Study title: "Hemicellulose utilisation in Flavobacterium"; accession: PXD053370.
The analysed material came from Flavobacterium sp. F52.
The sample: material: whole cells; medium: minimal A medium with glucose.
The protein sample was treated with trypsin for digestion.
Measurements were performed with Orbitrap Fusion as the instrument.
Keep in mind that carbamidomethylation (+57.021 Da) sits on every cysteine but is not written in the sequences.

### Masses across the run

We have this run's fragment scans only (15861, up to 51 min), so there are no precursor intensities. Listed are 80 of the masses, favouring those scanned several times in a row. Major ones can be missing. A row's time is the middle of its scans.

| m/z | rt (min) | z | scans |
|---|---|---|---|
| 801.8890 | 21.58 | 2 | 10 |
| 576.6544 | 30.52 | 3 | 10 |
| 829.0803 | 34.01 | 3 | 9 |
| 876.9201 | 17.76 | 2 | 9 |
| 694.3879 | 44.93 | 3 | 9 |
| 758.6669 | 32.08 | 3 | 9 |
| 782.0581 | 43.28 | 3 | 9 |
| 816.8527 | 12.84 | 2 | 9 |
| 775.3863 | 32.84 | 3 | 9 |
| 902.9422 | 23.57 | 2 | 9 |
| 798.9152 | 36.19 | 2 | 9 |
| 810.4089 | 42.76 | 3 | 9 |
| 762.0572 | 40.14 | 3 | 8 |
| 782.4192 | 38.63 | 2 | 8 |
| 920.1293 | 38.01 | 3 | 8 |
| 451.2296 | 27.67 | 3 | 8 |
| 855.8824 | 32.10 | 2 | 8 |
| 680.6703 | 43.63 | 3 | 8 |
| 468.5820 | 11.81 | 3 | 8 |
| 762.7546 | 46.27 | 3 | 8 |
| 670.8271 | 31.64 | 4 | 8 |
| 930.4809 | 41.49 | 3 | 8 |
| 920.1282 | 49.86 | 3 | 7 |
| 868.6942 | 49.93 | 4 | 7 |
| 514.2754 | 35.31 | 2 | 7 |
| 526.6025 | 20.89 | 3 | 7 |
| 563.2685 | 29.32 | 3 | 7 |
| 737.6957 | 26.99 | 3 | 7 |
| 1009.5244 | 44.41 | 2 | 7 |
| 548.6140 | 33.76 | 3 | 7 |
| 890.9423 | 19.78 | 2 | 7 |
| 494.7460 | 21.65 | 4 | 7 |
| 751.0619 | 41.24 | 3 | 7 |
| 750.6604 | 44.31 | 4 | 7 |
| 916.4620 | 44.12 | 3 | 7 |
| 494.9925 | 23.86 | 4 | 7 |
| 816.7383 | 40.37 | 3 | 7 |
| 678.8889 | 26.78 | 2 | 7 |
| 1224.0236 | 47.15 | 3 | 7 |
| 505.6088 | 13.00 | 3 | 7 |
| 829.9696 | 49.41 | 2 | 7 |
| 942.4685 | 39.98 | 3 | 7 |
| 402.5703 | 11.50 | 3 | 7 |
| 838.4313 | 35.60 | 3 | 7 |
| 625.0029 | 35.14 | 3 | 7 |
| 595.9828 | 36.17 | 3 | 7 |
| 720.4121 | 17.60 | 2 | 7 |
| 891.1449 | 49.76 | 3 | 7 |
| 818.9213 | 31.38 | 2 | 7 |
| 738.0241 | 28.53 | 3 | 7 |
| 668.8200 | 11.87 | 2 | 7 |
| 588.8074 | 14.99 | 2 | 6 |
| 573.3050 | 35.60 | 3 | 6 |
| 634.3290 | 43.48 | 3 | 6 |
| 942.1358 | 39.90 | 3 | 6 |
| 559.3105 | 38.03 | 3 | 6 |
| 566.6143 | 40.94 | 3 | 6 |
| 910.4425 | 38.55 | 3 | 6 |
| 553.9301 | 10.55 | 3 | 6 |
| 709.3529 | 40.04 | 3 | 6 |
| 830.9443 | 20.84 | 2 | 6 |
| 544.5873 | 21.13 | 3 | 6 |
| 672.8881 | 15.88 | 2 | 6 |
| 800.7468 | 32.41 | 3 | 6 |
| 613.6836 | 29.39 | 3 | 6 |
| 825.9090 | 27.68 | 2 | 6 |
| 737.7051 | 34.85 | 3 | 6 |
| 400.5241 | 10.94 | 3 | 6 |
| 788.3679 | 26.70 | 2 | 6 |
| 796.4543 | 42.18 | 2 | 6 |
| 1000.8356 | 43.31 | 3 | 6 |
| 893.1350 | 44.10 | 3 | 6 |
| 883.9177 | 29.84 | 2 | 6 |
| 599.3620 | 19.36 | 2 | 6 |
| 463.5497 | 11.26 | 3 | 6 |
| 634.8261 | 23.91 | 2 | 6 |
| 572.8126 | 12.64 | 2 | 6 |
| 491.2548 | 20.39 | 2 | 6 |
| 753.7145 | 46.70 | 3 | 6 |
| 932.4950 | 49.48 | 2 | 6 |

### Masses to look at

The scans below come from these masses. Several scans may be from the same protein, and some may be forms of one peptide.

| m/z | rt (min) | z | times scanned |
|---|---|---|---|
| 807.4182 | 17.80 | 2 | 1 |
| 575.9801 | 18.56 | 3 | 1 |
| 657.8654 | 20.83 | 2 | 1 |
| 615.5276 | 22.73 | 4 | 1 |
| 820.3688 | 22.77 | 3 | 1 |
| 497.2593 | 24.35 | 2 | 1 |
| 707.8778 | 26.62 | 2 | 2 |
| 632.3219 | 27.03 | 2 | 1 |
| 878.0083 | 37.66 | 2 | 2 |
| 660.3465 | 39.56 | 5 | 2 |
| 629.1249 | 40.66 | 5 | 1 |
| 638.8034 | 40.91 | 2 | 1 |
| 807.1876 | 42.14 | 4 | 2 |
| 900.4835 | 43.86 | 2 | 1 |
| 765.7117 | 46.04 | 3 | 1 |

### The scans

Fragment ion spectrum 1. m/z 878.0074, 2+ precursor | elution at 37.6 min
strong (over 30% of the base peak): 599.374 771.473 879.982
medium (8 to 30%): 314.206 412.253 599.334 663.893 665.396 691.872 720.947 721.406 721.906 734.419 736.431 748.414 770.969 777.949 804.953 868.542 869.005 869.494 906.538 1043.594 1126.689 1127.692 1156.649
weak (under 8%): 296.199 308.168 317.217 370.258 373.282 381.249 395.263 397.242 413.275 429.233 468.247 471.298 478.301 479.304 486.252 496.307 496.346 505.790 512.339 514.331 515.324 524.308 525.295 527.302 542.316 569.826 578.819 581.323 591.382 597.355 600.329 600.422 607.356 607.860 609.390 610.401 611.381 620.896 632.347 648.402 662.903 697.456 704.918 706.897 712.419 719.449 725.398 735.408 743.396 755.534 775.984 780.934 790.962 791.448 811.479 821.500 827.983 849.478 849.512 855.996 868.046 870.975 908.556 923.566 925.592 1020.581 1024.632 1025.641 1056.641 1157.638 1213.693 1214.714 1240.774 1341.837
Fragment annotation: y3 (373.282) | y5 (599.374) | y6 (736.431) | y7 (849.512) | y8 (906.538) | y9 (1043.594) | y11 (1213.693) | y11^2 (607.356) | y12^2 (663.893) | y13^2 (721.406) | y14^2 (777.949) | b3 (314.206) | b4 (429.233) | b5 (542.316) | b6 (599.334) | b7 (712.419) | b8 (849.478) | b11 (1156.649) | b11^2 (578.819) | b13^2 (691.872) | b14^2 (748.414) | b15^2 (804.953) | b3-H2O (296.199) | b5-H2O (524.308) | b6-H2O (581.323) | b11-H2O^2 (569.826) | precursor-H2O^2 (869.005) | precursor-NH3^2 (869.494) | internal GIH (308.168) | y11^2 isotope (607.860) | y13^2 isotope (721.906)
Potential peptides:
#1 TVIDLGIHGLHPELIK (prob. 99%)
From: Ribonuclease Y (rny, A0A444VW74, Flavobacterium anhuiense)
Looks chimeric with: LVTVTITTARPGIIIGK, 2+, precursor 877.05. Ions: y3 (317.217) | b4 (413.275) | y7 (697.456) | y10 (1025.641) | b10 (1056.641) | y11 (1126.689)

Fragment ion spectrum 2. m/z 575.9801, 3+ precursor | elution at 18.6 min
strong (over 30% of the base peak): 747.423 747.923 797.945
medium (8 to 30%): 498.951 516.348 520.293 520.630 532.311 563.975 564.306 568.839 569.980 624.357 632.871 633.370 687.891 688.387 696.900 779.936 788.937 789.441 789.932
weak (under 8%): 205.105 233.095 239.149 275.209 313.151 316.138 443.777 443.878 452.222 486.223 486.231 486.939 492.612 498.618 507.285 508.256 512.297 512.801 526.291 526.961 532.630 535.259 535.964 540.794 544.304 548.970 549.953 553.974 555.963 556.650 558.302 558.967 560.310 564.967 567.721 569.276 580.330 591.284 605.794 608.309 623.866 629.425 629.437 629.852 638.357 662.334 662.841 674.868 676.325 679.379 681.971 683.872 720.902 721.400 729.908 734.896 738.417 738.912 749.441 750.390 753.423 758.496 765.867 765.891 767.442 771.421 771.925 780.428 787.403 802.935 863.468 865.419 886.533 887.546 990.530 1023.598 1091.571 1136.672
Fragment annotation: y2 (275.209) | y4 (516.348) | y5 (629.437) | y7 (886.533) | y7^2 (443.777) | y8 (1023.598) | y8^2 (512.297) | y9 (1136.672) | y9^2 (568.839) | y10^2 (632.871) | y11^2 (696.900) | y12^2 (747.423) | y12^3 (498.618) | y13^2 (797.945) | b2 (233.095) | b10^2 (605.794) | b11^2 (662.334) | y10-H2O^2 (623.866) | y10-NH3^2 (624.357) | y11-H2O^2 (687.891) | y11-NH3^2 (688.387) | y12-H2O^2 (738.417) | y12-NH3^2 (738.912) | y13-H2O^2 (788.937) | y13-NH3^2 (789.441) | b3-H2O (316.138) | precursor-H2O^3 (569.980) | precursor^2 (863.468) | y8^2 isotope (512.801) | y10^2 isotope (633.370) | b11^2 isotope (662.841) | y12^2 isotope (747.923)
Potential peptides:
#1 MTTQQLHEQILQKK (prob. 99%)
From: Orotidine 5'-phosphate decarboxylase (pyrF, A0AAC9GGG7, Flavobacterium anhuiense)

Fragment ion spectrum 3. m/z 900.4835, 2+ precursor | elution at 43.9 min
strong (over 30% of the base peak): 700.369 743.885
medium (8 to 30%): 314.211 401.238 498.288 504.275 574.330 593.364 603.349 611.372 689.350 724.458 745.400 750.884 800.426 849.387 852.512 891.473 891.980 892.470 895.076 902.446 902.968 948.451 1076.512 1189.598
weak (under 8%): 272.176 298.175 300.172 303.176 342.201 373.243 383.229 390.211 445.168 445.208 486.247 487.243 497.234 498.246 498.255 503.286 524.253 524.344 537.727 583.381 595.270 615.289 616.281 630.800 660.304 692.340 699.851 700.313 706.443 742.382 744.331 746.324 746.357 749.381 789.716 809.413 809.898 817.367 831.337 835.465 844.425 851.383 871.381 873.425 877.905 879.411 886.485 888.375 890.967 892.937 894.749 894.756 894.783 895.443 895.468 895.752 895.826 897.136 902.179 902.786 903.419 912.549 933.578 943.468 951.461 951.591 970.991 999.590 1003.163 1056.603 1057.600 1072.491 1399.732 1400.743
Fragment annotation: y3 (303.176) | y4 (390.211) | y5 (503.286) | y6 (574.330) | y7 (689.350) | y8 (849.387) | y9 (948.451) | y10 (1076.512) | y11 (1189.598) | y13 (1399.732) | y13^2 (700.369) | y14^2 (743.885) | y15^2 (800.426) | b3 (314.211) | b4 (401.238) | b5 (498.288) | b6 (611.372) | b7 (724.458) | b8 (852.512) | b9 (951.591) | b4-H2O (383.229) | b6-H2O (593.364) | b7-H2O (706.443) | b9-H2O (933.578) | a4 (373.243) | a6 (583.381) | precursor-H2O^2 (891.473) | precursor-NH3^2 (891.980) | internal LSP (298.175)
Potential peptides:
#1 SLLSPIIQVCDAISGAR (prob. 99%)
From: Ribonuclease Y (rny, A0A444VW74, Flavobacterium anhuiense)

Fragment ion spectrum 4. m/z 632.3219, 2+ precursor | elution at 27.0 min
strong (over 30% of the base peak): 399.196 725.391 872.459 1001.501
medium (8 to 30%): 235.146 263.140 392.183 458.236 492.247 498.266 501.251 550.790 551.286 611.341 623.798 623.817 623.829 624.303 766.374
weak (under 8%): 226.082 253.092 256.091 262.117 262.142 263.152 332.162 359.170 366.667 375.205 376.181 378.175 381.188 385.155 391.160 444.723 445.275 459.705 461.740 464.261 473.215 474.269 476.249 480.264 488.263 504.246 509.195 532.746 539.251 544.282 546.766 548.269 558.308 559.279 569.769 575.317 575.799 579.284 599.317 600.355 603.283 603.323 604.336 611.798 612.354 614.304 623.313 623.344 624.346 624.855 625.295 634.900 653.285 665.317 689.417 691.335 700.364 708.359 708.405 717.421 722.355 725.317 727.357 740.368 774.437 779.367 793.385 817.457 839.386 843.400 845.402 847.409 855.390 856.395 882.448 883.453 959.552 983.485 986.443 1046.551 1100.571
Fragment annotation: y2 (262.142) | y3 (399.196) | y4 (498.266) | y5 (611.341) | y6 (725.391) | y7 (872.459) | y8 (1001.501) | y8^2 (501.251) | y9 (1100.571) | y9^2 (550.790) | b2 (263.140) | b3 (392.183) | b4 (539.251) | b5 (653.285) | b6 (766.374) | b9^2 (559.279) | y3-H2O (381.188) | y4-H2O (480.264) | y6-NH3 (708.359) | y8-H2O (983.485) | y8-H2O^2 (492.247) | a2 (235.146) | a5 (625.295) | precursor-H2O^2 (623.313) | precursor-NH3^2 (623.817) | internal HD (253.092) | internal FN (262.117) | internal EFN (391.160) | internal NLVH (464.261) | internal FNLV (474.269) | internal EFNL (504.246)
Potential peptides:
#1 YVEFNLVHDK (prob. 99%)
From: coproporphyrinogen oxidase (NU08_2894, A0A444VWN2, Flavobacterium anhuiense)

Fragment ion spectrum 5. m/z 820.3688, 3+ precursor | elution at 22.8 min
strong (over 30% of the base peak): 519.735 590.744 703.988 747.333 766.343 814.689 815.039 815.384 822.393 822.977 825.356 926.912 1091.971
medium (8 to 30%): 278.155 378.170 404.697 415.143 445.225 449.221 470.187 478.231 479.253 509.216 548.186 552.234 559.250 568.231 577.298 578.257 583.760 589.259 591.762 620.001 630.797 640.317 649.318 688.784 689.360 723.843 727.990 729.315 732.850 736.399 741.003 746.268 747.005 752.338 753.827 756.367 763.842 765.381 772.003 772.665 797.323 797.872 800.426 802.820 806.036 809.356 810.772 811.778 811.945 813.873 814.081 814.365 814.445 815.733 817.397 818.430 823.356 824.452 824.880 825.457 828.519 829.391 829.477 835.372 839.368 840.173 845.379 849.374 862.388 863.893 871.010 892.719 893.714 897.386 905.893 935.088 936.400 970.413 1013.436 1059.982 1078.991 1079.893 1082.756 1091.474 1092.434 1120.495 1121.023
Fragment annotation: y2 (278.155) | y5 (649.318) | y8^2 (519.735) | y10^2 (583.760) | y11^2 (640.317) | y13^2 (732.850) | y15^2 (862.388) | y16^2 (926.912) | y18^3 (703.988) | y19^3 (747.005) | b4 (478.231) | b7 (835.372) | b10^2 (590.744) | b16^2 (905.893) | b17^2 (970.413) | b19^2 (1091.474) | y6-NH3 (747.333) | y13-H2O^2 (723.843) | b5-H2O (589.259) | b9-NH3 (1092.434) | b15-H2O^2 (839.368) | b16-NH3^2 (897.386) | precursor-H2O^3 (814.365) | precursor-NH3^3 (814.689) | b19^2 isotope (1091.971)
Potential peptides:
#1 YGEKEEVCNAIGAHHDEIEMK (prob. 99%)
From: Ribonuclease Y (rny, A0A444VW74, Flavobacterium anhuiense)

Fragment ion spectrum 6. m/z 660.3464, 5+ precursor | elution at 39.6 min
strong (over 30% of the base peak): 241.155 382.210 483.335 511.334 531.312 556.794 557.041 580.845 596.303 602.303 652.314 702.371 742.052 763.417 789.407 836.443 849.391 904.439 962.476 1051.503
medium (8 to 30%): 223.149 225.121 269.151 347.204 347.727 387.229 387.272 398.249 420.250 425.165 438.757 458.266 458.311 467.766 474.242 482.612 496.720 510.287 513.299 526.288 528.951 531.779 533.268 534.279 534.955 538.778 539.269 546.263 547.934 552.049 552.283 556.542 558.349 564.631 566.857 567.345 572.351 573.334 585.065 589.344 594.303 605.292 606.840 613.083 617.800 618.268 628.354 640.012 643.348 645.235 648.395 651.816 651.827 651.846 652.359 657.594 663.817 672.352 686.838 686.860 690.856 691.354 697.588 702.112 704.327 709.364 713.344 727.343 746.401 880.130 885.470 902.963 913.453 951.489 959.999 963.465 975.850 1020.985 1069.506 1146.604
Fragment annotation: y4 (533.268) | y7 (849.391) | y8 (962.476) | y10 (1146.604) | y12^2 (690.856) | y17^2 (963.465) | y18^2 (1020.985) | y19^2 (1069.506) | y19^3 (713.344) | b4 (398.249) | b5 (511.334) | b6 (648.395) | b7 (763.417) | b7^2 (382.210) | b8^2 (438.757) | b10^2 (531.312) | b11^2 (580.845) | b13^3 (458.266) | b15^3 (534.955) | b17^2 (902.963) | b17^3 (602.303) | b18^3 (640.012) | b19^3 (672.352) | y16-NH3^2 (904.439) | b7-NH3 (746.401) | b16-H2O^2 (836.443) | a5 (483.335) | internal PHALLG (589.344) | internal PDTESD (645.235) | y12^2 isotope (691.354)
Potential peptides:
#1 RAGLLHDIGKVPDTESDLPHALLGMQWAEK (prob. 99%)
From: Ribonuclease Y (rny, A0A444VW74, Flavobacterium anhuiense)

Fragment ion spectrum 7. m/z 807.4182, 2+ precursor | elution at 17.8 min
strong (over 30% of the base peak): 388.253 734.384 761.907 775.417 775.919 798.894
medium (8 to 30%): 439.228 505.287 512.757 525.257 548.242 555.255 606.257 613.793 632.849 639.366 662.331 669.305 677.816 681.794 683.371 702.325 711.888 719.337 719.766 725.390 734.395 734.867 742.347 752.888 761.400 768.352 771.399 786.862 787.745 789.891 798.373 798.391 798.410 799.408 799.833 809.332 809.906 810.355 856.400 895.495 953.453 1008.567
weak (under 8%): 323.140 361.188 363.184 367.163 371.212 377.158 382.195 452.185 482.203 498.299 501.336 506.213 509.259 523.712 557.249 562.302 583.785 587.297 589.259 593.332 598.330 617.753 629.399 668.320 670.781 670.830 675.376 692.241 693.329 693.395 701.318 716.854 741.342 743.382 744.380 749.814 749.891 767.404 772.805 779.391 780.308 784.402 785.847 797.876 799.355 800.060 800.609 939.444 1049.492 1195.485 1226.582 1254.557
Fragment annotation: y3 (388.253) | y4 (501.336) | y5 (629.399) | y7 (895.495) | y8 (1008.567) | y10^2 (632.849) | y11^2 (683.371) | b5 (606.257) | b6 (719.337) | b7 (856.400) | b9^2 (557.249) | b10 (1226.582) | b10^2 (613.793) | y6-NH3^2 (371.212) | y12-NH3^2 (725.390) | b6-H2O (701.318) | b9-CH4SO (1049.492) | b9-H2O^2 (548.242) | precursor-CH4SO^2 (775.417) | precursor-H2O^2 (798.410) | precursor-NH3^2 (798.894) | precursor-CH4SO^2 isotope (775.919)
Potential peptides:
#1 M[Oxidation]TTQQLHEQILQK (prob. 99%)
From: Orotidine 5'-phosphate decarboxylase (pyrF, A0AAC9GGG7, Flavobacterium anhuiense)

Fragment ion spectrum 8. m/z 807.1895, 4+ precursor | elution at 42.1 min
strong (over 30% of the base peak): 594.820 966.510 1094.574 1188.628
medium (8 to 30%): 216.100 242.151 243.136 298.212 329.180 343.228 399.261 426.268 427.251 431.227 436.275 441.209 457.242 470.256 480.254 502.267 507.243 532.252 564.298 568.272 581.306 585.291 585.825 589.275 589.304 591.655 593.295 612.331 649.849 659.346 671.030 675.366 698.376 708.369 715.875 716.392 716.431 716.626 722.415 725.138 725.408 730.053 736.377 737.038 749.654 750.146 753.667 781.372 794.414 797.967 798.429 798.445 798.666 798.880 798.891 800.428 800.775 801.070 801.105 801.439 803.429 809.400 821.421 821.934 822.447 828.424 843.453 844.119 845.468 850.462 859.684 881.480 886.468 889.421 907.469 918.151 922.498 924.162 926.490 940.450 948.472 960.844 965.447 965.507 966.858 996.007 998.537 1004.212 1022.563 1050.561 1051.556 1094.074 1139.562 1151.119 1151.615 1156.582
Fragment annotation: y7 (716.431) | y8 (845.468) | y16^2 (886.468) | y18^2 (965.507) | y20^2 (1050.561) | y21^2 (1094.074) | y23^3 (800.428) | y24^3 (843.453) | y27^3 (966.510) | y27^4 (725.138) | y28^3 (1004.212) | b2 (216.100) | b3 (329.180) | b4 (457.242) | b5 (585.291) | b6 (698.376) | b8 (926.490) | b5-NH3 (568.272) | b7-H2O (809.400) | b9-NH3 (1022.563) | internal QLEV (470.256)
Potential peptides:
#1 SQLQQLEVISGLSAEEAKEQLVEGLKAEAK (prob. 90%)
From: Ribonuclease Y (rny, A0A444VW74, Flavobacterium anhuiense)

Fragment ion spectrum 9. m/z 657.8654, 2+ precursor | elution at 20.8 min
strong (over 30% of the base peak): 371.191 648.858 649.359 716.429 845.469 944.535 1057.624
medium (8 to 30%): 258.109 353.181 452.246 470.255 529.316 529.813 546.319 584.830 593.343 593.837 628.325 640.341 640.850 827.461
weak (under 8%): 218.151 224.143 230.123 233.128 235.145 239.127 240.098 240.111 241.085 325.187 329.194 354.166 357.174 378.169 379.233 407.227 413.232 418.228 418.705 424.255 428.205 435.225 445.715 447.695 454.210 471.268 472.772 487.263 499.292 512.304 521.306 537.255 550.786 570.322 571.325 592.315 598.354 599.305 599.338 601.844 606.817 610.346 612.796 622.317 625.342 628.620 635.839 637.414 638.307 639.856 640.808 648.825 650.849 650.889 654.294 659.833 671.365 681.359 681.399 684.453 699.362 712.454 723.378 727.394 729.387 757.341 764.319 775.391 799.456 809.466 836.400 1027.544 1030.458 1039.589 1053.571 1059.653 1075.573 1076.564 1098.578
Fragment annotation: y2 (218.151) | y4 (418.228) | y5 (546.319) | y7 (716.429) | y8 (845.469) | y9 (944.535) | y9^2 (472.772) | y10 (1057.624) | y10^2 (529.316) | y11^2 (593.343) | b2 (258.109) | b3 (371.191) | b4 (470.255) | b5 (599.305) | y8-H2O (827.461) | y11-NH3^2 (584.830) | b2-H2O (240.098) | b2-NH3 (241.085) | b3-H2O (353.181) | b3-NH3 (354.166) | b4-H2O (452.246) | b6-H2O (638.307) | precursor-H2O^2 (648.858) | precursor-NH3^2 (649.359)
Potential peptides:
#1 EQLVEGLKAEAK (prob. 99%)
From: Ribonuclease Y (rny, A0A444VW74, Flavobacterium anhuiense)

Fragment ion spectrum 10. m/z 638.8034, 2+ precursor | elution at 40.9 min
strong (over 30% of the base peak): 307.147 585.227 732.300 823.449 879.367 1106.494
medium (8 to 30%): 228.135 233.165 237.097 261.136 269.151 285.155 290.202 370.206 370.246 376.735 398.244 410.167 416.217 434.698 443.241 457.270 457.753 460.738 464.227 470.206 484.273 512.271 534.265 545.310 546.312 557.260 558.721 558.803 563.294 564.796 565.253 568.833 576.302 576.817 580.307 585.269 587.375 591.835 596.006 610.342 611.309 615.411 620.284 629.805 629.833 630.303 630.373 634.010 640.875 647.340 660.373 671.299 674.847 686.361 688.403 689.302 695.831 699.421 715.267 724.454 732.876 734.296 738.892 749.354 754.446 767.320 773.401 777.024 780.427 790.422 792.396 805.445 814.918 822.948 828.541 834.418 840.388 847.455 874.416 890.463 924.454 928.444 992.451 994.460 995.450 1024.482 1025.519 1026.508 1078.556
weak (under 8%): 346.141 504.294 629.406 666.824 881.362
Fragment annotation: y2 (307.147) | y3 (470.206) | y4 (585.227) | y5 (732.300) | y6 (879.367) | y7 (992.451) | y9 (1106.494) | b3 (228.135) | b4 (285.155) | b5 (398.244) | b6 (545.310) | y5-NH3 (715.267) | a5 (370.246) | precursor-H2O^2 (629.805) | precursor-H2O^2 isotope (630.303)
Potential peptides:
#1 GLGGLFFDYCK (prob. 99%)
From: coproporphyrinogen oxidase (NU08_2894, A0A444VWN2, Flavobacterium anhuiense)

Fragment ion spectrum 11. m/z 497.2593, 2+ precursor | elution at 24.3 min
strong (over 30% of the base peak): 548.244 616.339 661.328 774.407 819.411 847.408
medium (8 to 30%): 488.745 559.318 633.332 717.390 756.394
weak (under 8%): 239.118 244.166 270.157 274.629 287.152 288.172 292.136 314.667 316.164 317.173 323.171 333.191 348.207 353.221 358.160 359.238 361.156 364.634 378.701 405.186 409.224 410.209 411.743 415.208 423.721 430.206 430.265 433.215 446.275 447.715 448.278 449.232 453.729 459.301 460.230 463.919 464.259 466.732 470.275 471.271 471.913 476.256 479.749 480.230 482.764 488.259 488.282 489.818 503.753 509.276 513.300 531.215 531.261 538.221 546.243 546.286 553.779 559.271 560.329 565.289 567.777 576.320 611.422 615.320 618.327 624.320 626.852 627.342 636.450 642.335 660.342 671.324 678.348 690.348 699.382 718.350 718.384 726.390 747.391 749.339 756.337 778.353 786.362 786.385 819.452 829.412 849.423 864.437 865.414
Fragment annotation: y2 (333.191) | y3 (446.275) | y5 (690.348) | y6^2 (423.721) | b3 (433.215) | b4 (548.244) | b4^2 (274.629) | b5 (661.328) | b6 (847.408) | y2-NH3 (316.164) | b2-NH3 (287.152) | b3-H2O (415.208) | b4-NH3 (531.215) | a5 (633.332) | a6 (819.411) | precursor-H2O^2 (488.259) | precursor-NH3^2 (488.745) | internal EDL (358.160)
Potential peptides:
#1 FREDLWK (prob. 95%)
From: a variant or close relative of coproporphyrinogen oxidase (NU08_2894, A0A444VWN2, Flavobacterium anhuiense)

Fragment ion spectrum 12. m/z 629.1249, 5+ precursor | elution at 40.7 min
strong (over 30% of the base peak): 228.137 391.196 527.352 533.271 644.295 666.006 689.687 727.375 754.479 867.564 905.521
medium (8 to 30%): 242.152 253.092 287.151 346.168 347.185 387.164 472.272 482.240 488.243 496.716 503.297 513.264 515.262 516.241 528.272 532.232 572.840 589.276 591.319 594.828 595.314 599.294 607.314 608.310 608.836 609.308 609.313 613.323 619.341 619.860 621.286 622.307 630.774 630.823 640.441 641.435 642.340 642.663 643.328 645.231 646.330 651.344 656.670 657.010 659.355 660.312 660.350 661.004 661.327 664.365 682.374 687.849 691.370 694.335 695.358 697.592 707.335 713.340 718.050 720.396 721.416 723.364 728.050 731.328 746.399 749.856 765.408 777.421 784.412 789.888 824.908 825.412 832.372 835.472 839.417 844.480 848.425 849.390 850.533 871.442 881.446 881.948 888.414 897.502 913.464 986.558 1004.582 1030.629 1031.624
Relative to scan 6, this peptide measures about 156.11 Da lighter. Recurring here: scan 6's y4, y7 and y19^3. Shifted by that mass, divided by the ion's charge: scan 6's b7 to 607.314 (b6 here), b17^2 to 824.908 (b16^2 here).
Fragment annotation: y3 (347.185) | y4 (533.271) | y5 (661.327) | y7 (849.390) | y11^2 (642.340) | y15^2 (848.425) | y17^3 (642.663) | y19^3 (713.340) | b3 (242.152) | b6 (607.314) | b7 (720.396) | b8 (777.421) | b9 (905.521) | b10 (1004.582) | b12^2 (608.836) | b13^2 (659.355) | b16^2 (824.908) | b17^2 (881.446) | b19^3 (666.006) | b20^3 (689.687) | b21^3 (727.375) | y4-H2O (515.262) | y4-NH3 (516.241) | y5-H2O (643.328) | y5-NH3 (644.295) | y7-NH3 (832.372) | y15-H2O^2 (839.417) | b10-H2O (986.558) | internal WAE (387.164) | internal PDTESD (645.231) | b16^2 isotope (825.412) | b17^2 isotope (881.948)
Potential peptides:
#1 AGLLHDIGKVPDTESDLPHALLGMQWAEK (prob. 99%)
From: Ribonuclease Y (rny, A0A444VW74, Flavobacterium anhuiense)
Looks chimeric with: LNYLNIPVLAK, 2+, precursor 629.38. Ions: b3 (391.196) | y5 (527.352) | y7 (754.479) | y8 (867.564) | y9 (1030.629)

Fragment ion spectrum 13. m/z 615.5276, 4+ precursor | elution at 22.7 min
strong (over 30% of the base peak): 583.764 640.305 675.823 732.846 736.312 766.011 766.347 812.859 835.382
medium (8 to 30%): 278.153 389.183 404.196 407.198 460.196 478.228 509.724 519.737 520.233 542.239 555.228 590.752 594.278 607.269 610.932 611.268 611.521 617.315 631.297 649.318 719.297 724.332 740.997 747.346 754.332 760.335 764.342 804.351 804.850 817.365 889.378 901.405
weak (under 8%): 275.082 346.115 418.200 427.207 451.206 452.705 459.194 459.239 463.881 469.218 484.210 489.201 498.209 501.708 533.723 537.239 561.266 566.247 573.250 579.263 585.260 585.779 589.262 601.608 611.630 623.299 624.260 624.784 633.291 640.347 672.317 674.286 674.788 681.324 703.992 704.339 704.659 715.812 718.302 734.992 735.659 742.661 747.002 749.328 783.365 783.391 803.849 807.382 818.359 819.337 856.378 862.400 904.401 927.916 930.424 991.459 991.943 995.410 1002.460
Same neutral mass as scan 5, at another charge and at about the same time. The peaks in common include scan 5's y5, y8^2, y10^2, y11^2, y13^2, y15^2, y18^3 and y19^3.
Fragment annotation: y2 (278.153) | y3 (407.198) | y5 (649.318) | y6 (764.342) | y7 (901.405) | y7^2 (451.206) | y8^2 (519.737) | y10^2 (583.764) | y11^2 (640.305) | y11^3 (427.207) | y12^2 (675.823) | y13^2 (732.846) | y14^2 (812.859) | y14^3 (542.239) | y15^2 (862.400) | y18^3 (703.992) | y19^3 (747.002) | y20^3 (766.011) | b4 (478.228) | b5 (607.269) | b6 (736.312) | b7 (835.382) | b7^2 (418.200) | b8 (995.410) | b8^2 (498.209) | b9^2 (555.228) | b10^2 (590.752) | b14^3 (520.233) | y3-H2O (389.183) | y11-H2O^2 (631.297) | y13-NH3^2 (724.332) | y14-H2O^2 (803.849) | y14-NH3^2 (804.351) | b5-H2O (589.262) | b6-H2O (718.302) | b7-H2O (817.365) | b7-NH3 (818.359) | b8-H2O^2 (489.201) | a7 (807.382) | precursor-NH3^4 (611.268) | internal CN (275.082) | internal CNA (346.115) | precursor-NH3^4 isotope (611.521) | y20^3 isotope (766.347) | y14-NH3^2 isotope (804.850)
Potential peptides:
#1 YGEKEEVCNAIGAHHDEIEMK (prob. 99%)
From: Ribonuclease Y (rny, A0A444VW74, Flavobacterium anhuiense)

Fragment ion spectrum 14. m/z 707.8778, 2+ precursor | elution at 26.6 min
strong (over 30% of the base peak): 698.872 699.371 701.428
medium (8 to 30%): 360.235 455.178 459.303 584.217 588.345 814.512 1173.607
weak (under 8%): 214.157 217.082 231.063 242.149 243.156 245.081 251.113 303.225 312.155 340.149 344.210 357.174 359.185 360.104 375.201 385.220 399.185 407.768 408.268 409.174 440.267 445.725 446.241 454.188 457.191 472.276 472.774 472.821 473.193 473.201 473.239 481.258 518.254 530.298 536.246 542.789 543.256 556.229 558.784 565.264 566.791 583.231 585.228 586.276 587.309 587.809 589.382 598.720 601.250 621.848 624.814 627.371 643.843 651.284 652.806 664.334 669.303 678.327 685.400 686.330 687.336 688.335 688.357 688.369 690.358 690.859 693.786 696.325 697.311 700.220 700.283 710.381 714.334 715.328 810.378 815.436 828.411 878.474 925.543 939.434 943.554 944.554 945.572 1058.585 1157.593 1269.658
Fragment annotation: y3 (360.235) | y4 (459.303) | y5 (588.345) | y6 (701.428) | y7 (814.512) | y8 (943.554) | y8^2 (472.276) | y9 (1058.585) | y10 (1173.607) | y10^2 (587.309) | y11^2 (643.843) | b2 (242.149) | b3 (357.174) | b5 (601.250) | b6 (714.334) | y8-H2O (925.543) | y11-NH3 (1269.658) | b3-NH3 (340.149) | b4-H2O (454.188) | b4-NH3 (455.178) | b5-H2O (583.231) | b5-NH3 (584.217) | b6-H2O (696.325) | b7-NH3 (810.378) | b8-NH3 (939.434) | a2 (214.157) | a6 (686.330) | precursor-H2O^2 (698.872) | precursor-NH3^2 (699.371) | internal DDE (360.104) | y8 isotope (944.554)
Potential peptides:
#1 QIDDEIIEVGKR (prob. 99%)
From: Ribonuclease Y (rny, A0A444VW74, Flavobacterium anhuiense)

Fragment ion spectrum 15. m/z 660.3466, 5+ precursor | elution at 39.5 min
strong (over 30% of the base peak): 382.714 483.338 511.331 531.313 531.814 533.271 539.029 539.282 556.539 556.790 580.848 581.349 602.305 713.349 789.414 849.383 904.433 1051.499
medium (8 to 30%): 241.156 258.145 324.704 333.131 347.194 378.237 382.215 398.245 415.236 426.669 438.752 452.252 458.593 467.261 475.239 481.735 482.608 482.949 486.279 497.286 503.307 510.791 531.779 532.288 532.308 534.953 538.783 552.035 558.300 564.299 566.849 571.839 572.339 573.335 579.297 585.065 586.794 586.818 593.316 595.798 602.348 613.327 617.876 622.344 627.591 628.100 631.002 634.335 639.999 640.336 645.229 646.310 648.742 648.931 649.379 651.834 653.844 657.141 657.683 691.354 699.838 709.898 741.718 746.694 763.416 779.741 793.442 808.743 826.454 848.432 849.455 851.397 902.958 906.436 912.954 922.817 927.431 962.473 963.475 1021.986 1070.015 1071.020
Same precursor as scan 6 and at about the same time. Recurring here: scan 6's b17^2, b17^3, b18^3, y4, y7, y8, y17^2 and y19^3.
Fragment annotation: y3 (347.194) | y4 (533.271) | y7 (849.383) | y8 (962.473) | y8^2 (481.735) | y15^2 (848.432) | y16^2 (912.954) | y17^2 (963.475) | y19^3 (713.349) | b4 (398.245) | b5 (511.331) | b6^2 (324.704) | b7 (763.416) | b7^2 (382.215) | b8^2 (438.752) | b9^2 (467.261) | b10^2 (531.313) | b11^2 (580.848) | b15^3 (534.953) | b17^2 (902.958) | b17^3 (602.305) | b18^3 (639.999) | b21^3 (741.718) | y2-H2O (258.145) | y16-NH3^2 (904.433) | b11-H2O^2 (571.839) | b11-NH3^2 (572.339) | a5 (483.338) | internal LLGM (415.236) | internal PDTESD (645.229) | b10^2 isotope (531.814) | b11^2 isotope (581.349) | b18^3 isotope (640.336)
Potential peptides:
#1 RAGLLHDIGKVPDTESDLPHALLGMQWAEK (prob. 99%)
From: Ribonuclease Y (rny, A0A444VW74, Flavobacterium anhuiense)

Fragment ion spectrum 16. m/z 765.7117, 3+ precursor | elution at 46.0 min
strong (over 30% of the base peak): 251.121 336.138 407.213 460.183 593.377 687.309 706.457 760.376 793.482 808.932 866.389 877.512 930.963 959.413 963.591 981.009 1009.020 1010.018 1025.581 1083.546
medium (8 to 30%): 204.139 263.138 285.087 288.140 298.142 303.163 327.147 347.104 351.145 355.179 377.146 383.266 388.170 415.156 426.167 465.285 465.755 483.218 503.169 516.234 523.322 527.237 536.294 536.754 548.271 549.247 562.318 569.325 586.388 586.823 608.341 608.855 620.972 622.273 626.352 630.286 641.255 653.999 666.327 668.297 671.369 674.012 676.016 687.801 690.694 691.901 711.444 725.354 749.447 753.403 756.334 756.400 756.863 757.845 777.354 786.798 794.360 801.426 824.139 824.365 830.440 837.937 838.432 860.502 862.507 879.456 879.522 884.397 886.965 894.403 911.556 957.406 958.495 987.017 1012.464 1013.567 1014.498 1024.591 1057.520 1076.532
Fragment annotation: y5 (593.377) | y6 (706.457) | y7 (793.482) | y9 (963.591) | y10^2 (562.318) | y12^2 (671.369) | y15^2 (837.937) | y17^2 (930.963) | y18^3 (653.999) | y19^2 (1009.020) | b3 (336.138) | a2 (251.121) | y15^2 isotope (838.432)
Potential peptides:
#1 MFGVGEADFFACGLSLVIHPK (prob. 99%)
From: coproporphyrinogen oxidase (NU08_2894, A0A444VWN2, Flavobacterium anhuiense)

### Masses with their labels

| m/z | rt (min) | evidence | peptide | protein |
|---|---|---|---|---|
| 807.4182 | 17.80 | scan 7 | M[Oxidation]TTQQLHEQILQK | pyrF |
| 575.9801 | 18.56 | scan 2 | MTTQQLHEQILQKK | pyrF |
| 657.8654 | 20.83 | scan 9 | EQLVEGLKAEAK | rny |
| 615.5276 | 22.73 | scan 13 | YGEKEEVCNAIGAHHDEIEMK | rny |
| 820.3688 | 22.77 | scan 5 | YGEKEEVCNAIGAHHDEIEMK | rny |
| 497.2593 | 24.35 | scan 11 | FREDLWK | a variant or close relative of coproporphyrinogen oxidase (A0A444VWN2) |
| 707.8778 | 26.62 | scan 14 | QIDDEIIEVGKR | rny |
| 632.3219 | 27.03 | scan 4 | YVEFNLVHDK | coproporphyrinogen oxidase (A0A444VWN2) |
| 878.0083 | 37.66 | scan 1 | TVIDLGIHGLHPELIK | rny |
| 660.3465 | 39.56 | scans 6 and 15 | RAGLLHDIGKVPDTESDLPHALLGMQWAEK | rny |
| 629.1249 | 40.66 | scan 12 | AGLLHDIGKVPDTESDLPHALLGMQWAEK | rny |
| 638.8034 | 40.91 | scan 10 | GLGGLFFDYCK | coproporphyrinogen oxidase (A0A444VWN2) |
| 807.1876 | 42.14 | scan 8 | SQLQQLEVISGLSAEEAKEQLVEGLKAEAK | rny |
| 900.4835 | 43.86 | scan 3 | SLLSPIIQVCDAISGAR | rny |
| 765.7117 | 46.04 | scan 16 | MFGVGEADFFACGLSLVIHPK | coproporphyrinogen oxidase (A0A444VWN2) |

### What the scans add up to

- Scans 1, 3, 5, 6, 8, 9, 12, 13, 14 and 15: 8 peptides of Ribonuclease Y (rny, A0A444VW74, Flavobacterium anhuiense). These scans cover residues 138-167, 293-320 and 362-429 of its 519 residues.
- Scans 2 and 7: 2 peptides of Orotidine 5'-phosphate decarboxylase (pyrF, A0AAC9GGG7, Flavobacterium anhuiense). These scans cover residues 1-14 of its 275 residues.
- Scans 4, 10, 11 and 16: 4 peptides of coproporphyrinogen oxidase (NU08_2894, A0A444VWN2, Flavobacterium anhuiense) or of its close relatives.